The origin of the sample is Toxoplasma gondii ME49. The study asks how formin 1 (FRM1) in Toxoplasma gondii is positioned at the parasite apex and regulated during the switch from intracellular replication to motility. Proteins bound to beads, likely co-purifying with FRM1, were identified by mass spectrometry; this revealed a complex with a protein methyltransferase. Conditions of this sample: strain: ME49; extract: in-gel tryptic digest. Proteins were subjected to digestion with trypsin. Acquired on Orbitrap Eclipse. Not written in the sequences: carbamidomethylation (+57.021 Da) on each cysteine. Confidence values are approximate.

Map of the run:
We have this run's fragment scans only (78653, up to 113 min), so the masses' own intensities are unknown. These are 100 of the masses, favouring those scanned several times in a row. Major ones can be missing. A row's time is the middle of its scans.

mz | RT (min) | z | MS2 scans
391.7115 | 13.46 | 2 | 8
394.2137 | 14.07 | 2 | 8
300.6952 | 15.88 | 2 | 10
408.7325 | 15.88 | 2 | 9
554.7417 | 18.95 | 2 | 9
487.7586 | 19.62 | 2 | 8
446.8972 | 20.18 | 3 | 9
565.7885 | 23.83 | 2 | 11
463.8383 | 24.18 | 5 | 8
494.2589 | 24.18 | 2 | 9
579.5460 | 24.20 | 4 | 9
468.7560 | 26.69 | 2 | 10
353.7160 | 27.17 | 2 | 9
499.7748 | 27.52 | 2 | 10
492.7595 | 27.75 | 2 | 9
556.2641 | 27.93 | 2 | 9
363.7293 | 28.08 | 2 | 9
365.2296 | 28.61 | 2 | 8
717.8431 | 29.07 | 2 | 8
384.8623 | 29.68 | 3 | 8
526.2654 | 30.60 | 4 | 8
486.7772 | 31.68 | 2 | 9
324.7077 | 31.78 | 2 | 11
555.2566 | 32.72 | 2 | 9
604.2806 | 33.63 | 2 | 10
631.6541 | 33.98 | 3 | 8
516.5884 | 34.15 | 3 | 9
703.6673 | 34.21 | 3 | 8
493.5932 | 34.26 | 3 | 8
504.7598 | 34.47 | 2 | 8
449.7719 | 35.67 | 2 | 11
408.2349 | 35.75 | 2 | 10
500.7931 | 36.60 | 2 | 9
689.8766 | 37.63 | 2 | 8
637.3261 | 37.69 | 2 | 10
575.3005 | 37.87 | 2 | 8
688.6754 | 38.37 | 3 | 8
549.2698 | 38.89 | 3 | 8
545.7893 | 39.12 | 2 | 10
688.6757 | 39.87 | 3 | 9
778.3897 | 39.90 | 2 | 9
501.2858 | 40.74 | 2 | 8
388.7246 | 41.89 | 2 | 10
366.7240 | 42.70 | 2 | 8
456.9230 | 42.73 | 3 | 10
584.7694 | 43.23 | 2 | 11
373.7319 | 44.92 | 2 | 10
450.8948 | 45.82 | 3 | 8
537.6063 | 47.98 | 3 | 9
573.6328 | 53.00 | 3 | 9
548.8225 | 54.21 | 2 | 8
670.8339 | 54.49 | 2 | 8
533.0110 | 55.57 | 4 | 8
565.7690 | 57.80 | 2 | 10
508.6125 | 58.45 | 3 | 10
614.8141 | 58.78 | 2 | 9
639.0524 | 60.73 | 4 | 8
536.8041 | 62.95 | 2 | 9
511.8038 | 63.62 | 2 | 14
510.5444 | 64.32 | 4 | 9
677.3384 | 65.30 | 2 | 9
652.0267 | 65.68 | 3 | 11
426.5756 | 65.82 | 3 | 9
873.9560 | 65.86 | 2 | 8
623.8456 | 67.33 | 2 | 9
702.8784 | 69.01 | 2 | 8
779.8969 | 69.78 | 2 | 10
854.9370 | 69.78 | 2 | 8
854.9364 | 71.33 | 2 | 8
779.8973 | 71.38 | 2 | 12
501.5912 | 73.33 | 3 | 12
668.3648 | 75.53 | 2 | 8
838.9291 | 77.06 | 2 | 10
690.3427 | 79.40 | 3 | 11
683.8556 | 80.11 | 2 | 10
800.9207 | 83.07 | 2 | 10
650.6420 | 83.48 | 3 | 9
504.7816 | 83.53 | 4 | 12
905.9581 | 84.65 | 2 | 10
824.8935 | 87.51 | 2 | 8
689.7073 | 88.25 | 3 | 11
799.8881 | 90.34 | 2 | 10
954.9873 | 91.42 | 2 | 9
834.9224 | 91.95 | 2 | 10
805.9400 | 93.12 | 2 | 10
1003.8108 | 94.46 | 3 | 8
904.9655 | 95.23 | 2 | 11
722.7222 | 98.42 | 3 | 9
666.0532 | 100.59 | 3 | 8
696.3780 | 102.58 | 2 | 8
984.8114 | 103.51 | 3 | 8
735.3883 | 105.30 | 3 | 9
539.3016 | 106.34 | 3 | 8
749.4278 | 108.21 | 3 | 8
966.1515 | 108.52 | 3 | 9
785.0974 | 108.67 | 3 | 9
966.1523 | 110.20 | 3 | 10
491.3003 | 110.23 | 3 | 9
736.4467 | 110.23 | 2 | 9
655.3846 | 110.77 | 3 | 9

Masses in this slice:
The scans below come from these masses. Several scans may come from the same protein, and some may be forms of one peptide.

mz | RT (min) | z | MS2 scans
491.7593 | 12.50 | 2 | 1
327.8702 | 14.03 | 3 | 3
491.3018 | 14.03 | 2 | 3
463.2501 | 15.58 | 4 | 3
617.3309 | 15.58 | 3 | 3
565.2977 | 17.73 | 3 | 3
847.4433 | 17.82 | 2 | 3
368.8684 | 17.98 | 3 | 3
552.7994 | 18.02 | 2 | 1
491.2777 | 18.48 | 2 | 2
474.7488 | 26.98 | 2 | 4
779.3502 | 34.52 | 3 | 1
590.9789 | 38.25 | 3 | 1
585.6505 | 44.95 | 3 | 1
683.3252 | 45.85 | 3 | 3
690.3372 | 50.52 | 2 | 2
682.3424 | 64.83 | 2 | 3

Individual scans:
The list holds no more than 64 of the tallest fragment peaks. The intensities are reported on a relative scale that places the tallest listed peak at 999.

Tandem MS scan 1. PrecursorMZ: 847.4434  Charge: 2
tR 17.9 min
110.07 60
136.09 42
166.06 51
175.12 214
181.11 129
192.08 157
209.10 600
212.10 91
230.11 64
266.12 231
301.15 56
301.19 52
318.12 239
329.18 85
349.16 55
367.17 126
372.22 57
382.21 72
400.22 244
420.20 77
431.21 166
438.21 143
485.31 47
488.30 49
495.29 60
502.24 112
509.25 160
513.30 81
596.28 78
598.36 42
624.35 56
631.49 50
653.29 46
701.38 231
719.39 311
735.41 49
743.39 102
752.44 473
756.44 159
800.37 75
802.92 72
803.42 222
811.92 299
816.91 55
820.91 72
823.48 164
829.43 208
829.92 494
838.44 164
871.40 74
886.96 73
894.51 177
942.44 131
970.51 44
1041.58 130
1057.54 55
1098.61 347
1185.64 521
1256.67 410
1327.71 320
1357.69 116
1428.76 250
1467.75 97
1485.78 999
Peak assignments:
* 110.07 = Imm-H
* 181.11 = a2
* 209.10 = b2
* 212.10 = internal GTA-18
* 230.11 = internal GTA
* 266.12 = b3
* 301.15 = internal GTAA
* 349.16 = b4-18
* 367.17 = b4
* 420.20 = b5-18
* 438.21 = b5
* 509.25 = b6
* 596.28 = b7
* 598.36 = y5
* 653.29 = b8
* 735.41 = y7-17
* 743.39 = y16^2
* 752.44 = y7
* 800.37 = b9
* 802.92 = y17-18^2
* 803.42 = y17-17^2
* 811.92 = y17^2
* 823.48 = y8
* 838.44 = parent-18^2
* 871.40 = b10
* 894.51 = y9
* 942.44 = b11
* 1041.58 = y10
* 1098.61 = y11
* 1185.64 = y12
* 1256.67 = y13
* 1327.71 = y14
* 1428.76 = y15
* 1485.78 = y16
Proposed sequence: AHGTAASGFAAPGPRPTK (prob. 99%)
Source protein: Uncharacterized protein (TGME49_263320, A0A125YZ15)

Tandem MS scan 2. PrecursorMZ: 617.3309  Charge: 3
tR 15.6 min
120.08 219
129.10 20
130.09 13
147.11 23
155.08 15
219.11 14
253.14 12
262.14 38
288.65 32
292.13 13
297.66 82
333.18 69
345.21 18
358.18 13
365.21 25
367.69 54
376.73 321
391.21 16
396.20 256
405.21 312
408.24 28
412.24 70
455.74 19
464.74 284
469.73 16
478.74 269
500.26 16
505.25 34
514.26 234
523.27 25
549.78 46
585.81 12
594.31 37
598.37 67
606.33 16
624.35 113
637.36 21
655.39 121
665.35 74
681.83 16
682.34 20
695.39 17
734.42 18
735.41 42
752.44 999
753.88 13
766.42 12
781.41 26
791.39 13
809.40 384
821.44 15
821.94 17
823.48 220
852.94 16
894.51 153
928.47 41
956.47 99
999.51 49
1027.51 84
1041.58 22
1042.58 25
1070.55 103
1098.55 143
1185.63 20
Against scan 1, the neutral mass is about 156.10 Da heavier. Recurring here: that scan's y5, y7, y8, y9, y10 and y12. Shifted by that mass: scan 1's b2 to 365.21 (b3 here), b4 to 523.27 (b5 here), b5 to 594.31 (b6 here), b6 to 665.35 (b7 here), b8 to 809.40 (b9 here).
Peak assignments:
* 120.08 = Imm-F
* 129.10 = y1-18
* 130.09 = y1-17
* 147.11 = y1
* 155.08 = internal PG
* 219.11 = internal FA
* 253.14 = b5-18^2
* 262.14 = b5^2
* 288.65 = b6-18^2
* 292.13 = internal SGF
* 297.66 = b6^2
* 333.18 = b7^2
* 345.21 = y3
* 365.21 = b3
* 367.69 = b8-18^2
* 376.73 = y7^2
* 396.20 = b9-18^2
* 405.21 = b9^2
* 408.24 = internal PGPR
* 412.24 = y8^2
* 469.73 = b10-18^2
* 478.74 = b10^2
* 505.25 = b11-18^2
* 514.26 = b11^2
* 523.27 = b5
* 549.78 = b12^2
* 594.31 = b6
* 598.37 = y5
* 606.33 = internal PGPRPT
* 637.36 = a7
* 655.39 = y6
* 665.35 = b7
* 735.41 = y7-17
* 752.44 = y7
* 781.41 = a9
* 791.39 = b9-18
* 809.40 = b9
* 823.48 = y8
* 894.51 = y9
* 928.47 = a10
* 956.47 = b10
* 999.51 = a11
* 1027.51 = b11
* 1041.58 = y10
* 1042.58 = y10 isotope
* 1070.55 = a12
* 1098.55 = b12
* 1185.63 = y12
Proposed sequence: RAHGTAASGFAAPGPRPTK (prob. 99%)
Source protein: Uncharacterized protein (TGME49_263320, A0A125YZ15)

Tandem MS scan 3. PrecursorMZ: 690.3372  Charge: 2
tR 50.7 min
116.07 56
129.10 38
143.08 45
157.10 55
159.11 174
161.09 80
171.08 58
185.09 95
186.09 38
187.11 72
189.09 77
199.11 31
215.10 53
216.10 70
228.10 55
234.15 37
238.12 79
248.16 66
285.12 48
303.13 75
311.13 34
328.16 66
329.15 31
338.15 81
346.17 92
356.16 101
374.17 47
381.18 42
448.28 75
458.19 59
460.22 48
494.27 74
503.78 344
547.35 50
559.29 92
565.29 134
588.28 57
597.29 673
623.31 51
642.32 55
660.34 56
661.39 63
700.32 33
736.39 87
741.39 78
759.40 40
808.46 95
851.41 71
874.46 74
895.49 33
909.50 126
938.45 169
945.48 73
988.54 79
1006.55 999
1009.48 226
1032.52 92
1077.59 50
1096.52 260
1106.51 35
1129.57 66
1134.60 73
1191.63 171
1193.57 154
Peak assignments:
* 129.10 = y1-18
* 159.11 = a2
* 187.11 = b2
* 234.15 = y2
* 381.18 = y3
* 458.19 = internal PSASD
* 494.27 = y4
* 565.29 = y11-64^2
* 588.28 = y11-18^2
* 597.29 = y11^2
* 623.31 = y5
* 736.39 = y6
* 851.41 = y7
* 874.46 = y8-64
* 938.45 = y8
* 1009.48 = y9
* 1032.52 = y10-64
* 1096.52 = y10
* 1129.57 = y11-64
* 1193.57 = y11
Proposed sequence: SVPSASDLELM[+15.9949]SK (prob. 99%)
Source protein: Uncharacterized protein (TGME49_263320, A0A125YZ15)

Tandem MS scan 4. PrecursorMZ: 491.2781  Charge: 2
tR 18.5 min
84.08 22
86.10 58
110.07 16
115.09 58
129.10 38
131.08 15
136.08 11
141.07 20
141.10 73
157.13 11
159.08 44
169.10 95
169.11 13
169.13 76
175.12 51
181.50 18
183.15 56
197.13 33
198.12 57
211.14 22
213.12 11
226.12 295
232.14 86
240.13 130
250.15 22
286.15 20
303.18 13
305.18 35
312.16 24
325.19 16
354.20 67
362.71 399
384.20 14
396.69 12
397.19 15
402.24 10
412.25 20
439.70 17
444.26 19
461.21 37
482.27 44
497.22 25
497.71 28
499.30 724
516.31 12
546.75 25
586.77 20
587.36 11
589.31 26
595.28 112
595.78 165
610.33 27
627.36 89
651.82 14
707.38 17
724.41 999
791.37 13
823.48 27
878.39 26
Peak assignments:
* 131.08 = a2
* 141.07 = b2-18
* 159.08 = b2
* 169.13 = internal VP-28
* 175.12 = y1
* 197.13 = internal VP
* 198.12 = internal PQ-28
* 226.12 = internal PQ
* 240.13 = b3-18
* 250.15 = y4^2
* 286.15 = y2-17
* 303.18 = y2
* 325.19 = internal VPQ
* 354.20 = y6-17^2
* 362.71 = y6^2
* 402.24 = y3
* 412.25 = y7^2
* 482.27 = parent-18^2
* 499.30 = y4
* 610.33 = y5-17
* 627.36 = y5
* 707.38 = y6-17
* 724.41 = y6
* 823.48 = y7
Proposed sequence: ASVPQPVQR (prob. 99%)
Source protein: Uncharacterized protein (TGME49_263320, A0A125YZ15)

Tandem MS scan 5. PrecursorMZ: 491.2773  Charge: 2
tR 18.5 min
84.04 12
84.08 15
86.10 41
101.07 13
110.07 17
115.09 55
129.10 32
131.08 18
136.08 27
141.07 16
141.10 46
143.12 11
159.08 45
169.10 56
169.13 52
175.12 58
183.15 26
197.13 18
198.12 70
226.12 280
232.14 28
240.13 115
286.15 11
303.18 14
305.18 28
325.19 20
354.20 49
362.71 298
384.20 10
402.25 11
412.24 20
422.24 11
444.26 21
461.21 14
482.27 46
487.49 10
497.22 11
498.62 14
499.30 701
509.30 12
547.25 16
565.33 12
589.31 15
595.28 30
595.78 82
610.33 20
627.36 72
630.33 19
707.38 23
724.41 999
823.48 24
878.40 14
Same precursor as scan 4 and at about the same time. Recurring here: scan 4's y2, y3, y4, y5, y6, y6^2, y7 and y7^2.
Peak assignments:
* 84.04 = Imm-Q-17
* 101.07 = Imm-Q
* 131.08 = a2
* 141.07 = b2-18
* 159.08 = b2
* 169.13 = internal VP-28
* 175.12 = y1
* 197.13 = internal VP
* 198.12 = internal PQ-28
* 226.12 = internal PQ
* 240.13 = b3-18
* 286.15 = y2-17
* 303.18 = y2
* 325.19 = internal VPQ
* 354.20 = y6-17^2
* 362.71 = y6^2
* 402.25 = y3
* 412.24 = y7^2
* 422.24 = internal VPQP
* 482.27 = parent-18^2
* 499.30 = y4
* 610.33 = y5-17
* 627.36 = y5
* 707.38 = y6-17
* 724.41 = y6
* 823.48 = y7
Proposed sequence: ASVPQPVQR (prob. 99%)
Source protein: Uncharacterized protein (TGME49_263320, A0A125YZ15)

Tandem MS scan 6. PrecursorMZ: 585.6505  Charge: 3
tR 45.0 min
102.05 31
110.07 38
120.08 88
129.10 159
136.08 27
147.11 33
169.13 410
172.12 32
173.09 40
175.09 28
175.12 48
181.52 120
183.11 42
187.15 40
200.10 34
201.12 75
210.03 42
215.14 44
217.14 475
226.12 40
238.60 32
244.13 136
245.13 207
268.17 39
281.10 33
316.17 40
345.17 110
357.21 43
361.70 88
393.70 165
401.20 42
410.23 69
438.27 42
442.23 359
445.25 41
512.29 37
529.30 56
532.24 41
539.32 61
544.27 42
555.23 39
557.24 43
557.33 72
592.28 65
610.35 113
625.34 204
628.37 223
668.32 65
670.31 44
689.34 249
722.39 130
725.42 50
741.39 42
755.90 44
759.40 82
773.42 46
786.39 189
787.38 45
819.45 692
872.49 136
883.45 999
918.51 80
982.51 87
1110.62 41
Peak assignments:
* 173.09 = internal AT
* 175.12 = y1
* 187.15 = internal TL-28
* 200.10 = internal AQ
* 215.14 = internal TL
* 217.14 = a2
* 244.13 = internal DK
* 245.13 = b2
* 316.17 = b3
* 345.17 = y6^2
* 357.21 = internal LDK
* 361.70 = y7-64^2
* 393.70 = y7^2
* 401.20 = internal ATLD
* 410.23 = y8-64^2
* 442.23 = y8^2
* 445.25 = y4
* 512.29 = b5-18
* 592.28 = y5
* 625.34 = y6-64
* 689.34 = y6
* 722.39 = y7-64
* 755.90 = y14^2
* 773.42 = b7
* 786.39 = y7
* 819.45 = y8-64
* 872.49 = b8
* 883.45 = y8
* 918.51 = y9-64
* 982.51 = y9
* 1110.62 = y10
Proposed sequence: IMATLDKVPPPM[+15.9949]AAQR (prob. 99%)
Source protein: Uncharacterized protein (TGME49_263320, A0A125YZ15)

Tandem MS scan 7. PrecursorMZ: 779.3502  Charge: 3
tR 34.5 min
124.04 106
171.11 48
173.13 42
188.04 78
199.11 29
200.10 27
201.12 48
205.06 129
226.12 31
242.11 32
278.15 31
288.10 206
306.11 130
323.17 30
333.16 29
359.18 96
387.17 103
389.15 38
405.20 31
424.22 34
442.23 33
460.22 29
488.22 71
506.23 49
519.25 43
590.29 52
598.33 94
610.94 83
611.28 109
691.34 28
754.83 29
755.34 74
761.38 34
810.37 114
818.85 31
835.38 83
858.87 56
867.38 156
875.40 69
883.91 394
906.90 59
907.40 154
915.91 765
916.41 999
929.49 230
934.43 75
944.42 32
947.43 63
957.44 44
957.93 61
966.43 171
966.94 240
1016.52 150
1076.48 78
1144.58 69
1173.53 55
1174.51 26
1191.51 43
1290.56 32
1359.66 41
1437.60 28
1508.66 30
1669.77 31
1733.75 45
Peak assignments:
* 171.11 = internal TP-28
* 173.13 = internal TV-28
* 199.11 = internal TP
* 201.12 = internal TV
* 205.06 = b2
* 226.12 = internal PQ
* 242.11 = b3-64
* 288.10 = b3-18
* 306.11 = b3
* 323.17 = internal PPQ
* 387.17 = b4-18
* 405.20 = y4
* 424.22 = internal TPPQ
* 442.23 = b5-64
* 488.22 = b5-18
* 506.23 = b5
* 519.25 = y5
* 590.29 = y6
* 754.83 = y14^2
* 810.37 = y8
* 818.85 = y15^2
* 835.38 = y16-64^2
* 858.87 = y16-17^2
* 867.38 = y16^2
* 883.91 = y17-64^2
* 906.90 = y17-18^2
* 907.40 = y17-17^2
* 915.91 = y17^2
* 916.41 = y17^2 isotope
* 947.43 = y9
* 957.44 = y18-18^2
* 957.93 = y18-17^2
* 966.43 = b18^2
* 966.94 = b18^2 isotope
* 1076.48 = y10
* 1191.51 = y11
* 1290.56 = y12
* 1437.60 = y13
* 1508.66 = y14
* 1669.77 = y16-64
* 1733.75 = y16
Proposed sequence: GM[+15.9949]TVTPPQAM[+15.9949]VDEHGYANNGSK (prob. 99%)
Source protein: Uncharacterized protein (TGME49_263320, A0A125YZ15)
Further peaks fit a co-eluting peptide: AQSQQSPSFPASAPR (2+, m/z 779.88): b2 200.10, y6 598.33, y9 929.49, y10 1016.52, y11 1144.58, y13 1359.66

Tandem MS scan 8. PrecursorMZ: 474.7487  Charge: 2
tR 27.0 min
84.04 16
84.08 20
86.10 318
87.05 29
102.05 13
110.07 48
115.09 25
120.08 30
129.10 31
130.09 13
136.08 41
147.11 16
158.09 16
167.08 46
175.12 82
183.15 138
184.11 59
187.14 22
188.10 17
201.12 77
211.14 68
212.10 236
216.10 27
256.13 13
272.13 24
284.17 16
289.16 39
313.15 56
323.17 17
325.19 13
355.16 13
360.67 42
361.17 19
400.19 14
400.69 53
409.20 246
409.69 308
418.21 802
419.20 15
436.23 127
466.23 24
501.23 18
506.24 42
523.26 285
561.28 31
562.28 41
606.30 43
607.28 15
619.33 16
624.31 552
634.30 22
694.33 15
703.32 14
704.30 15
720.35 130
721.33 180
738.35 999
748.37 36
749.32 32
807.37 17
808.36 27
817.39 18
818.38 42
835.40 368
Peak assignments:
* 86.10 = Imm-L/I
* 87.05 = Imm-N
* 120.08 = Imm-F
* 158.09 = y1-17
* 175.12 = y1
* 183.15 = a2
* 184.11 = internal PN-28
* 188.10 = internal NT-28
* 211.14 = b2
* 212.10 = internal PN
* 216.10 = internal NT
* 272.13 = y2-17
* 289.16 = y2
* 313.15 = internal PNT
* 325.19 = b3
* 360.67 = y6-18^2
* 361.17 = y6-17^2
* 409.69 = y7-17^2
* 418.21 = y7^2
* 419.20 = y3-17
* 436.23 = y3
* 466.23 = parent-17^2
* 506.24 = y4-17
* 523.26 = y4
* 606.30 = y5-18
* 624.31 = y5
* 720.35 = y6-18
* 721.33 = y6-17
* 738.35 = y6
* 818.38 = y7-17
* 835.40 = y7
Proposed sequence: LPNTSFNR (prob. 99%)
Source protein: Uncharacterized protein (TGME49_263320, A0A125YZ15)

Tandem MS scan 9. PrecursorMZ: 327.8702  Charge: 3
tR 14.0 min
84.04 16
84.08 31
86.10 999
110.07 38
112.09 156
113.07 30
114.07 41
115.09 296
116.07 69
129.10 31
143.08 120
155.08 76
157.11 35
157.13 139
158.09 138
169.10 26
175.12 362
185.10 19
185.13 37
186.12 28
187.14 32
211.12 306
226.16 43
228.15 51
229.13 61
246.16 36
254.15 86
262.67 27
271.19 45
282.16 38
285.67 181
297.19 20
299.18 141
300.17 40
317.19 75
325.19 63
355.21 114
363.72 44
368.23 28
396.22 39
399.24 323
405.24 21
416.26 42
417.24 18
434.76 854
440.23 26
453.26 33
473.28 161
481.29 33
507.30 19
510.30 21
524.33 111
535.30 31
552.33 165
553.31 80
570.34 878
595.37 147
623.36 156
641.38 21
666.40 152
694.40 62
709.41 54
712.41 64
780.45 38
Peak assignments:
* 86.10 = Imm-L/I
* 112.09 = Imm-R-17
* 115.09 = internal AA-28
* 143.08 = internal AA
* 155.08 = internal PG
* 157.11 = y1-18
* 157.13 = a2
* 158.09 = y1-17
* 175.12 = y1
* 185.13 = b2
* 228.15 = y2-18
* 229.13 = y2-17
* 246.16 = y2
* 254.15 = internal PGV
* 285.67 = y6^2
* 299.18 = y3-18
* 300.17 = y3-17
* 317.19 = y3
* 325.19 = internal PGVA
* 355.21 = y7-17^2
* 363.72 = y7^2
* 396.22 = internal PGVAA
* 399.24 = y8^2
* 416.26 = y4
* 434.76 = y9^2
* 473.28 = y5
* 553.31 = y6-17
* 570.34 = y6
* 709.41 = y7-17
* 780.45 = y8-17
Proposed sequence: LAARPGVAAR (prob. 99%)
Source protein: Uncharacterized protein (TGME49_263320, A0A125YZ15)

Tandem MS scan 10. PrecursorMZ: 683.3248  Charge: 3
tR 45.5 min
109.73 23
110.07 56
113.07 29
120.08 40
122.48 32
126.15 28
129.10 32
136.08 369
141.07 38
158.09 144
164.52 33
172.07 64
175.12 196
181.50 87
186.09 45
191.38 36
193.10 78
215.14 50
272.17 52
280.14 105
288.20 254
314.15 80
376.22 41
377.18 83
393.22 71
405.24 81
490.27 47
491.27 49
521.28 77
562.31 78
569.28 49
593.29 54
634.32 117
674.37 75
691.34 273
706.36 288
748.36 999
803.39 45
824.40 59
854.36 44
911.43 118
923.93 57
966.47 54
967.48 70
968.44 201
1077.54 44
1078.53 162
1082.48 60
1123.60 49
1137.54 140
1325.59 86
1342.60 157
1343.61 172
Peak assignments:
* 110.07 = Imm-H
* 136.08 = Imm-Y
* 158.09 = a2
* 172.07 = internal NG
* 175.12 = y1
* 186.09 = b2
* 280.14 = y5-18^2
* 314.15 = b3
* 377.18 = y3
* 393.22 = internal AAHL
* 569.28 = b11^2
* 634.32 = y6
* 691.34 = y7
* 706.36 = b7
* 748.36 = y8
* 911.43 = y9
* 966.47 = b9
* 968.44 = y10
* 1082.48 = y11
* 1137.54 = b11
* 1325.59 = y13-17
* 1342.60 = y13
* 1343.61 = y13 isotope
Proposed sequence: NAQAAHLPYNGYGGGSLSDR (prob. 99%)
Source protein: Uncharacterized protein (TGME49_263320, A0A125YZ15)

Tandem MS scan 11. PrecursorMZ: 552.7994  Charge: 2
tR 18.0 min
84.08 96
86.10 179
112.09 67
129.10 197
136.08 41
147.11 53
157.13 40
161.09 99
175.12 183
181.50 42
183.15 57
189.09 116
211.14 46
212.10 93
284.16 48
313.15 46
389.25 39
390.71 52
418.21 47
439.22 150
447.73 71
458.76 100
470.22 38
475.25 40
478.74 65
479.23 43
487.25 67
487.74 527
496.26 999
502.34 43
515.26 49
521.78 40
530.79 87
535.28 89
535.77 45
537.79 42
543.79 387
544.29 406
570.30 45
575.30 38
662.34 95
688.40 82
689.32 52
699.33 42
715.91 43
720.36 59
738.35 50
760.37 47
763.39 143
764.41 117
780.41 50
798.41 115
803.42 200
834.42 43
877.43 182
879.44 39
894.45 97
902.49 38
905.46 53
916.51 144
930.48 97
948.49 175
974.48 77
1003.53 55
Compared with scan 8, the neutral mass is about 156.10 Da heavier. Shared peaks include scan 8's b2 and y1. Shifted by that mass, divided by the ion's charge: that scan's y5 to 780.41 (y6 here), y6 to 894.45 (y7 here), y7^2 to 496.26 (y8^2 here).
Peak assignments:
* 86.10 = Imm-L/I
* 112.09 = Imm-R-17
* 161.09 = internal TS-28
* 175.12 = y1
* 183.15 = a2
* 189.09 = internal TS
* 211.14 = b2
* 212.10 = internal PN
* 313.15 = internal PNT
* 390.71 = y6^2
* 439.22 = y7-17^2
* 447.73 = y7^2
* 487.25 = y8-18^2
* 487.74 = y8-17^2
* 496.26 = y8^2
* 543.79 = parent-18^2
* 544.29 = parent-17^2
* 575.30 = y4-17
* 662.34 = y5-17
* 763.39 = y6-17
* 780.41 = y6
* 877.43 = y7-17
* 894.45 = y7
* 902.49 = a8
* 930.48 = b8
* 974.48 = y8-17
Proposed sequence: LPNTSFNRR (prob. 98%)
Source protein: Uncharacterized protein (TGME49_263320, A0A125YZ15)

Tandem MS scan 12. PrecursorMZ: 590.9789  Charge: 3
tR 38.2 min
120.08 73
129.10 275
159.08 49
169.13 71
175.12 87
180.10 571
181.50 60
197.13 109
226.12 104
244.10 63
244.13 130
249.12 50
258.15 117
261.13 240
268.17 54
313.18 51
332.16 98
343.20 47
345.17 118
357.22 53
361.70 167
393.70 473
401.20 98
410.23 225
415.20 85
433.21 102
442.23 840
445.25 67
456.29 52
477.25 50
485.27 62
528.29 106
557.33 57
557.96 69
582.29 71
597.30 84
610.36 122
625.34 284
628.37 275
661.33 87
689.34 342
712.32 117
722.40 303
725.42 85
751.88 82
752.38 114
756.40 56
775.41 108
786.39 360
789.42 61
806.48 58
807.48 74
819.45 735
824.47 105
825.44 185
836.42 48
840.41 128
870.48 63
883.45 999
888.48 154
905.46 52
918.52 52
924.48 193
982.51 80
Against scan 6, the neutral mass is about 15.99 Da heavier. Recurring here: scan 6's y4, y6, y6^2, y7, y7^2, y8, y8^2 and y9. Shifted by that mass: scan 6's b7 to 789.42, b8 to 888.48.
Peak assignments:
* 175.12 = y1
* 197.13 = b2-64
* 244.13 = internal DK
* 261.13 = b2
* 268.17 = b3-64
* 313.18 = y6-64^2
* 332.16 = b3
* 343.20 = internal DKV
* 345.17 = y6^2
* 357.22 = internal LDK
* 361.70 = y7-64^2
* 393.70 = y7^2
* 401.20 = internal ATLD
* 410.23 = y8-64^2
* 415.20 = b4-18
* 433.21 = b4
* 442.23 = y8^2
* 445.25 = y4
* 456.29 = internal LDKV
* 528.29 = b5-18
* 625.34 = y6-64
* 689.34 = y6
* 722.40 = y7-64
* 725.42 = b7-64
* 786.39 = y7
* 789.42 = b7
* 819.45 = y8-64
* 870.48 = b8-18
* 883.45 = y8
* 888.48 = b8
* 918.52 = y9-64
* 982.51 = y9
Proposed sequence: IM[+15.9949]ATLDKVPPPM[+15.9949]AAQR (prob. 99%)
Source protein: Uncharacterized protein (TGME49_263320, A0A125YZ15)

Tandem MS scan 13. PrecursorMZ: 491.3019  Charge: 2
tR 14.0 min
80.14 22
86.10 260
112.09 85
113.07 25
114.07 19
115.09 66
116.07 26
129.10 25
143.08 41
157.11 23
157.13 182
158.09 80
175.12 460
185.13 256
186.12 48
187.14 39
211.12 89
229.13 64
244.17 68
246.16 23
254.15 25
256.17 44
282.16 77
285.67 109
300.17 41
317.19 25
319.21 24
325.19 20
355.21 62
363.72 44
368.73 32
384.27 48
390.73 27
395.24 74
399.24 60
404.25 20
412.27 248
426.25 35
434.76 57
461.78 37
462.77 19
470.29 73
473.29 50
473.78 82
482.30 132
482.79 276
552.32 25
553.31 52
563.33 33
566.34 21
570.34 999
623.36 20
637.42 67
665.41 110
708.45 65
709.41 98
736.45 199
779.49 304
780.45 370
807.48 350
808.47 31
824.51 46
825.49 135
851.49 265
The same neutral mass as scan 9, in a different charge state and at about the same time. The peaks in common include scan 9's y2, y3, y5, y6, y6^2, y7^2, y8^2 and y9^2.
Peak assignments:
* 86.10 = Imm-L/I
* 112.09 = Imm-R-17
* 115.09 = internal AA-28
* 143.08 = internal AA
* 157.11 = y1-18
* 157.13 = a2
* 158.09 = y1-17
* 175.12 = y1
* 185.13 = b2
* 229.13 = y2-17
* 246.16 = y2
* 254.15 = internal PGV
* 256.17 = b3
* 285.67 = y6^2
* 300.17 = y3-17
* 317.19 = y3
* 325.19 = internal PGVA
* 355.21 = y7-17^2
* 363.72 = y7^2
* 368.73 = b8^2
* 384.27 = a4
* 390.73 = y8-17^2
* 395.24 = b4-17
* 399.24 = y8^2
* 404.25 = b9^2
* 412.27 = b4
* 426.25 = y9-17^2
* 434.76 = y9^2
* 473.29 = y5
* 482.30 = parent-18^2
* 482.79 = parent-17^2
* 553.31 = y6-17
* 566.34 = b6
* 570.34 = y6
* 637.42 = a7
* 665.41 = b7
* 708.45 = a8
* 709.41 = y7-17
* 736.45 = b8
* 779.49 = a9
* 780.45 = y8-17
* 807.48 = b9
* 851.49 = y9-17
Proposed sequence: LAARPGVAAR (prob. 99%)
Source protein: Uncharacterized protein (TGME49_263320, A0A125YZ15)

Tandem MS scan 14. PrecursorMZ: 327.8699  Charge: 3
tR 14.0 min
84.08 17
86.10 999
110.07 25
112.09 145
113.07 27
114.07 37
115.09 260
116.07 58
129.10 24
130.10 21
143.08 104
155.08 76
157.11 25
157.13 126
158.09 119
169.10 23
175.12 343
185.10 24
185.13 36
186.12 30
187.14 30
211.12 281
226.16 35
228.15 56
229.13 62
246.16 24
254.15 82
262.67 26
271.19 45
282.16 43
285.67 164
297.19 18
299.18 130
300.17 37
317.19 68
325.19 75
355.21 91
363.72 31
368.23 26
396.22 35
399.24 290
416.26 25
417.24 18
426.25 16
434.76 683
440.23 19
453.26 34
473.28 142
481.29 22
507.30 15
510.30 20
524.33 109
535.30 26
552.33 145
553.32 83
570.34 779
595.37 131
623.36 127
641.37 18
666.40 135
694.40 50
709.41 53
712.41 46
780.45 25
The same precursor as scan 9 and at about the same time. Shared peaks include scan 9's y3, y4, y5, y6, y6^2, y7^2, y8^2 and y9^2.
Peak assignments:
* 86.10 = Imm-L/I
* 112.09 = Imm-R-17
* 115.09 = internal AA-28
* 143.08 = internal AA
* 155.08 = internal PG
* 157.11 = y1-18
* 157.13 = a2
* 158.09 = y1-17
* 175.12 = y1
* 185.13 = b2
* 228.15 = y2-18
* 229.13 = y2-17
* 246.16 = y2
* 254.15 = internal PGV
* 285.67 = y6^2
* 299.18 = y3-18
* 300.17 = y3-17
* 317.19 = y3
* 325.19 = internal PGVA
* 355.21 = y7-17^2
* 363.72 = y7^2
* 396.22 = internal PGVAA
* 399.24 = y8^2
* 416.26 = y4
* 426.25 = y9-17^2
* 434.76 = y9^2
* 473.28 = y5
* 553.32 = y6-17
* 570.34 = y6
* 709.41 = y7-17
* 780.45 = y8-17
Proposed sequence: LAARPGVAAR (prob. 99%)
Source protein: Uncharacterized protein (TGME49_263320, A0A125YZ15)

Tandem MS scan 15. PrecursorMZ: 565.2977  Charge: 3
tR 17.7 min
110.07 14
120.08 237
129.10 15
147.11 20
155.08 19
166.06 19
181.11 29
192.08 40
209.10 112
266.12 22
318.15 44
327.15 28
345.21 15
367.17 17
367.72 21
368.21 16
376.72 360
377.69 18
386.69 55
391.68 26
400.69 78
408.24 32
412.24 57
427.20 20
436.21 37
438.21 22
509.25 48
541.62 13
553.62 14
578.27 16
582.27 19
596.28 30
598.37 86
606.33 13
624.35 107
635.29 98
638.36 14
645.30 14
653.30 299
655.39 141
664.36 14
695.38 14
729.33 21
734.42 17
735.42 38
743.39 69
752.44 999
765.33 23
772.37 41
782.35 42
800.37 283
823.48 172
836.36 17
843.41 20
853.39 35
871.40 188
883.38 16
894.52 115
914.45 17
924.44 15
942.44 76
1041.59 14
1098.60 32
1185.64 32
The same neutral mass as scan 1, at another charge and at about the same time. The peaks in common include that scan's y5, y7, y8, y9, y10, y11, y12 and y16^2.
Peak assignments:
* 110.07 = Imm-H
* 120.08 = Imm-F
* 129.10 = y1-18
* 147.11 = y1
* 155.08 = internal PG
* 181.11 = a2
* 209.10 = b2
* 266.12 = b3
* 318.15 = b8-18^2
* 327.15 = b8^2
* 345.21 = y3
* 367.17 = b4
* 367.72 = y7-18^2
* 368.21 = y7-17^2
* 376.72 = y7^2
* 391.68 = b9-18^2
* 400.69 = b9^2
* 408.24 = internal PGPR
* 412.24 = y8^2
* 427.20 = b10-18^2
* 436.21 = b10^2
* 438.21 = b5
* 509.25 = b6
* 541.62 = y17^3
* 578.27 = b7-18
* 596.28 = b7
* 598.37 = y5
* 606.33 = internal PGPRPT
* 635.29 = b8-18
* 638.36 = y6-17
* 653.30 = b8
* 655.39 = y6
* 664.36 = y14^2
* 735.42 = y7-17
* 743.39 = y16^2
* 752.44 = y7
* 772.37 = a9
* 782.35 = b9-18
* 800.37 = b9
* 823.48 = y8
* 843.41 = a10
* 853.39 = b10-18
* 871.40 = b10
* 894.52 = y9
* 914.45 = a11
* 924.44 = b11-18
* 942.44 = b11
* 1041.59 = y10
* 1098.60 = y11
* 1185.64 = y12
Proposed sequence: AHGTAASGFAAPGPRPTK (prob. 99%)
Source protein: Uncharacterized protein (TGME49_263320, A0A125YZ15)

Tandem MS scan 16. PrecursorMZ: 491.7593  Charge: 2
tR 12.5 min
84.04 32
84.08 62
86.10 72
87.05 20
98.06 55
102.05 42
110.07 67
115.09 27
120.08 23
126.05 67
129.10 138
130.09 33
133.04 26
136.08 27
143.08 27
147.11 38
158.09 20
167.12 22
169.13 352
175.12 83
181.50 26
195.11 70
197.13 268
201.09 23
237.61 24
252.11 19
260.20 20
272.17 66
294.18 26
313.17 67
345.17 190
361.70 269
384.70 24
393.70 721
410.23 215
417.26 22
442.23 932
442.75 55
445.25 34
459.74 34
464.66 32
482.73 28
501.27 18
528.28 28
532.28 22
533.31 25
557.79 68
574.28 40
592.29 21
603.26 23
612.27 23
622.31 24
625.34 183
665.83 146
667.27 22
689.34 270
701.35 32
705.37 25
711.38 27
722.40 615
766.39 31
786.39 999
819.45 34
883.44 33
Compared with scan 6, the neutral mass is about 772.43 Da lighter. The peaks in common include scan 6's y4, y5, y6, y6^2, y7, y7^2, y8 and y8^2.
Peak assignments:
* 84.04 = Imm-Q-17
* 115.09 = internal AA-28
* 143.08 = internal AA
* 158.09 = y1-17
* 167.12 = internal PP-28
* 169.13 = a2
* 175.12 = y1
* 195.11 = internal PP
* 197.13 = b2
* 294.18 = b3
* 313.17 = y6-64^2
* 345.17 = y6^2
* 361.70 = y7-64^2
* 393.70 = y7^2
* 410.23 = y8-64^2
* 442.23 = y8^2
* 445.25 = y4
* 592.29 = y5
* 625.34 = y6-64
* 689.34 = y6
* 722.40 = y7-64
* 786.39 = y7
* 819.45 = y8-64
* 883.44 = y8
Proposed sequence: VPPPM[+15.9949]AAQR (prob. 99%)
Source protein: Uncharacterized protein (TGME49_263320, A0A125YZ15)

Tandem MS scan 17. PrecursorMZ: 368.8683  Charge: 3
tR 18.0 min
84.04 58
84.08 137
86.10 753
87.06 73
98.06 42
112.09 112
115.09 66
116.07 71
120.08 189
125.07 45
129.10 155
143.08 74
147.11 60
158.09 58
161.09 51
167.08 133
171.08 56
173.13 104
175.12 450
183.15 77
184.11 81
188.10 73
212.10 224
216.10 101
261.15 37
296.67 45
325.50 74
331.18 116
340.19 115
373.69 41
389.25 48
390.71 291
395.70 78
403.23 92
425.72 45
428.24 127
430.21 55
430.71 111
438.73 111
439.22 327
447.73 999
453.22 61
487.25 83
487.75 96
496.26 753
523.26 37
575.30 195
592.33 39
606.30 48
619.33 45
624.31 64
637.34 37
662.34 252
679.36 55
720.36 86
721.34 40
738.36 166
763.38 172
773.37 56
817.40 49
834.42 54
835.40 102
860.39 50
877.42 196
The same neutral mass as scan 11, in a different charge state and at about the same time. Recurring here: scan 11's y1, y6^2, y7^2 and y8^2.
Peak assignments:
* 86.10 = Imm-L/I
* 87.06 = Imm-N
* 112.09 = Imm-R-17
* 120.08 = Imm-F
* 158.09 = y1-17
* 175.12 = y1
* 183.15 = a2
* 184.11 = internal PN-28
* 188.10 = internal NT-28
* 212.10 = internal PN
* 216.10 = internal NT
* 296.67 = y4^2
* 331.18 = y8^3
* 340.19 = y5^2
* 390.71 = y6^2
* 428.24 = y3-17
* 438.73 = y7-18^2
* 439.22 = y7-17^2
* 447.73 = y7^2
* 487.25 = y8-18^2
* 487.75 = y8-17^2
* 496.26 = y8^2
* 575.30 = y4-17
* 592.33 = y4
* 662.34 = y5-17
* 679.36 = y5
* 763.38 = y6-17
* 877.42 = y7-17
Proposed sequence: LPNTSFNRR (prob. 99%)
Source protein: Uncharacterized protein (TGME49_263320, A0A125YZ15)

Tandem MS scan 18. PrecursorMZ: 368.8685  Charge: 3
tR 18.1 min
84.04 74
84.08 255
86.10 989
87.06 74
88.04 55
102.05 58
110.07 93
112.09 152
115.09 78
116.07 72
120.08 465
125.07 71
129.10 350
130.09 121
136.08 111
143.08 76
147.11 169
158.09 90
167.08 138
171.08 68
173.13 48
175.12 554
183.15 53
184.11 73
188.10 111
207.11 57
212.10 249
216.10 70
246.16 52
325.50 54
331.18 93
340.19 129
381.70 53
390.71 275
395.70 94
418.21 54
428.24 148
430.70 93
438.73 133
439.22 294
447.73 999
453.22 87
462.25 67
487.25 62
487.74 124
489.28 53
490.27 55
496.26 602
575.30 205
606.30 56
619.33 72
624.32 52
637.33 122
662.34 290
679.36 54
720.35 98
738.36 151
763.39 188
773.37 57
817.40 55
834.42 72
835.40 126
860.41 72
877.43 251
The same neutral mass as scan 11, in a different charge state and at about the same time. Recurring here: scan 11's y1, y6^2, y7^2 and y8^2.
Peak assignments:
* 86.10 = Imm-L/I
* 87.06 = Imm-N
* 112.09 = Imm-R-17
* 120.08 = Imm-F
* 158.09 = y1-17
* 175.12 = y1
* 183.15 = a2
* 184.11 = internal PN-28
* 188.10 = internal NT-28
* 212.10 = internal PN
* 216.10 = internal NT
* 331.18 = y8^3
* 340.19 = y5^2
* 381.70 = y6-18^2
* 390.71 = y6^2
* 428.24 = y3-17
* 438.73 = y7-18^2
* 439.22 = y7-17^2
* 447.73 = y7^2
* 487.25 = y8-18^2
* 487.74 = y8-17^2
* 496.26 = y8^2
* 575.30 = y4-17
* 662.34 = y5-17
* 679.36 = y5
* 763.39 = y6-17
* 877.43 = y7-17
Proposed sequence: LPNTSFNRR (prob. 99%)
Source protein: Uncharacterized protein (TGME49_263320, A0A125YZ15)

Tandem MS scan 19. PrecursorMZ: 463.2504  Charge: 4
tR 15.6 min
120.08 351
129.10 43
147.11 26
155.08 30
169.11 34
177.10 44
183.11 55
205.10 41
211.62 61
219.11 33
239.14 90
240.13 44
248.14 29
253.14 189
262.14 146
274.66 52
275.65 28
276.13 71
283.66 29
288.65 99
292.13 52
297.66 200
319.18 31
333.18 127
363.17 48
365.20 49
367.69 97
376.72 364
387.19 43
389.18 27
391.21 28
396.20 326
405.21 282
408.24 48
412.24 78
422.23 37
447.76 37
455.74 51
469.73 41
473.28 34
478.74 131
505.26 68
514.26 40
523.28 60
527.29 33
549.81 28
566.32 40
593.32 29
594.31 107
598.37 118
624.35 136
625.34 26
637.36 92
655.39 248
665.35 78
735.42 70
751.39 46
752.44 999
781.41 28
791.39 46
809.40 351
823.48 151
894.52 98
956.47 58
Same neutral mass as scan 2, in a different charge state and at about the same time. Shared peaks include scan 2's y1, y5, y6, y7, y7^2, y8, y8^2 and y9.
Peak assignments:
* 120.08 = Imm-F
* 129.10 = y1-18
* 147.11 = y1
* 155.08 = internal PG
* 177.10 = internal GF-28
* 183.11 = b3^2
* 205.10 = internal GF
* 211.62 = b4^2
* 219.11 = internal FA
* 253.14 = b5-18^2
* 262.14 = b5^2
* 276.13 = internal GFA
* 288.65 = b6-18^2
* 292.13 = internal SGF
* 297.66 = b6^2
* 333.18 = b7^2
* 363.17 = internal ASGF
* 365.20 = b3
* 367.69 = b8-18^2
* 376.72 = y7^2
* 396.20 = b9-18^2
* 405.21 = b9^2
* 408.24 = internal PGPR
* 412.24 = y8^2
* 422.23 = b4
* 447.76 = y9^2
* 469.73 = b10-18^2
* 478.74 = b10^2
* 505.26 = b5-18
* 514.26 = b11^2
* 523.28 = b5
* 549.81 = y11^2
* 566.32 = a6
* 593.32 = y12^2
* 594.31 = b6
* 598.37 = y5
* 637.36 = a7
* 655.39 = y6
* 665.35 = b7
* 735.42 = y7-17
* 752.44 = y7
* 781.41 = a9
* 791.39 = b9-18
* 809.40 = b9
* 823.48 = y8
* 894.52 = y9
* 956.47 = b10
Proposed sequence: RAHGTAASGFAAPGPRPTK (prob. 99%)
Source protein: Uncharacterized protein (TGME49_263320, A0A125YZ15)

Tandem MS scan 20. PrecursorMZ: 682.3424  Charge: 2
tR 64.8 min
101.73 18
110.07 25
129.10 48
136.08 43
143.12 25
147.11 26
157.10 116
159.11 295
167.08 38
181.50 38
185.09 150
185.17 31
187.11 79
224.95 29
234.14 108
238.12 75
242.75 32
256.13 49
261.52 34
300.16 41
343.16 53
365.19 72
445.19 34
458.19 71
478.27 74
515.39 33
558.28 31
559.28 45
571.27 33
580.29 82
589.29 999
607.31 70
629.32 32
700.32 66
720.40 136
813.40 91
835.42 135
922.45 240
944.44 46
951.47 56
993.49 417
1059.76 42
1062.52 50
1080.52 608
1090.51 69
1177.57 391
Compared with scan 3, this peptide measures about 15.99 Da lighter. Shared peaks include that scan's b2 and y2. Shifted by that mass: scan 3's y3 to 365.19, y4 to 478.27, y5 to 607.31, y6 to 720.40, y7 to 835.42.
Peak assignments:
* 129.10 = y1-18
* 147.11 = y1
* 157.10 = internal PS-28
* 159.11 = a2
* 167.08 = internal PS-18
* 185.09 = internal PS
* 187.11 = b2
* 234.14 = y2
* 238.12 = internal PSA-18
* 256.13 = internal PSA
* 343.16 = internal PSAS
* 365.19 = y3
* 445.19 = internal SDLE
* 458.19 = internal PSASD
* 478.27 = y4
* 571.27 = internal PSASDL
* 580.29 = y11-18^2
* 589.29 = y11^2
* 607.31 = y5
* 720.40 = y6
* 835.42 = y7
* 922.45 = y8
* 993.49 = y9
* 1080.52 = y10
* 1177.57 = y11
Proposed sequence: SVPSASDLELMSK (prob. 99%)
Source protein: Uncharacterized protein (TGME49_263320, A0A125YZ15)

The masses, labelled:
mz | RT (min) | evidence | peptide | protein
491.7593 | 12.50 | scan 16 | VPPPM[+15.9949]AAQR | Uncharacterized protein (A0A125YZ15)
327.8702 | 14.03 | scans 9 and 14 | LAARPGVAAR | Uncharacterized protein (A0A125YZ15)
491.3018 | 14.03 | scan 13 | LAARPGVAAR | Uncharacterized protein (A0A125YZ15)
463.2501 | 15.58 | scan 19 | RAHGTAASGFAAPGPRPTK | Uncharacterized protein (A0A125YZ15)
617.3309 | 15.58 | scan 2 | RAHGTAASGFAAPGPRPTK | Uncharacterized protein (A0A125YZ15)
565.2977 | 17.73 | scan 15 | AHGTAASGFAAPGPRPTK | Uncharacterized protein (A0A125YZ15)
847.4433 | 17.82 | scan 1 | AHGTAASGFAAPGPRPTK | Uncharacterized protein (A0A125YZ15)
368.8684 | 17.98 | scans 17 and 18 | LPNTSFNRR | Uncharacterized protein (A0A125YZ15)
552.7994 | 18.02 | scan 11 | LPNTSFNRR | Uncharacterized protein (A0A125YZ15)
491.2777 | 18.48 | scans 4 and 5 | ASVPQPVQR | Uncharacterized protein (A0A125YZ15)
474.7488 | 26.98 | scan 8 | LPNTSFNR | Uncharacterized protein (A0A125YZ15)
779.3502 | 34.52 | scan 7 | GM[+15.9949]TVTPPQAM[+15.9949]VDEHGYANNGSK | Uncharacterized protein (A0A125YZ15)
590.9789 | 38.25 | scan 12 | IM[+15.9949]ATLDKVPPPM[+15.9949]AAQR | Uncharacterized protein (A0A125YZ15)
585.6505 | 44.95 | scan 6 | IMATLDKVPPPM[+15.9949]AAQR | Uncharacterized protein (A0A125YZ15)
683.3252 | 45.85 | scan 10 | NAQAAHLPYNGYGGGSLSDR | Uncharacterized protein (A0A125YZ15)
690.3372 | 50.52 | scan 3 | SVPSASDLELM[+15.9949]SK | Uncharacterized protein (A0A125YZ15)
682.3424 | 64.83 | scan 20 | SVPSASDLELMSK | Uncharacterized protein (A0A125YZ15)

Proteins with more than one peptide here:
- Scans 1, 2, 3, 4, 5, 6, 7, 8, 9, 10, 11, 12, 13, 14, 15, 16, 17, 18, 19 and 20: 11 peptides of Uncharacterized protein (TGME49_263320, A0A125YZ15). These scans cover residues 205-214, 265-291, 315-336 and 339-396 of its 403 residues.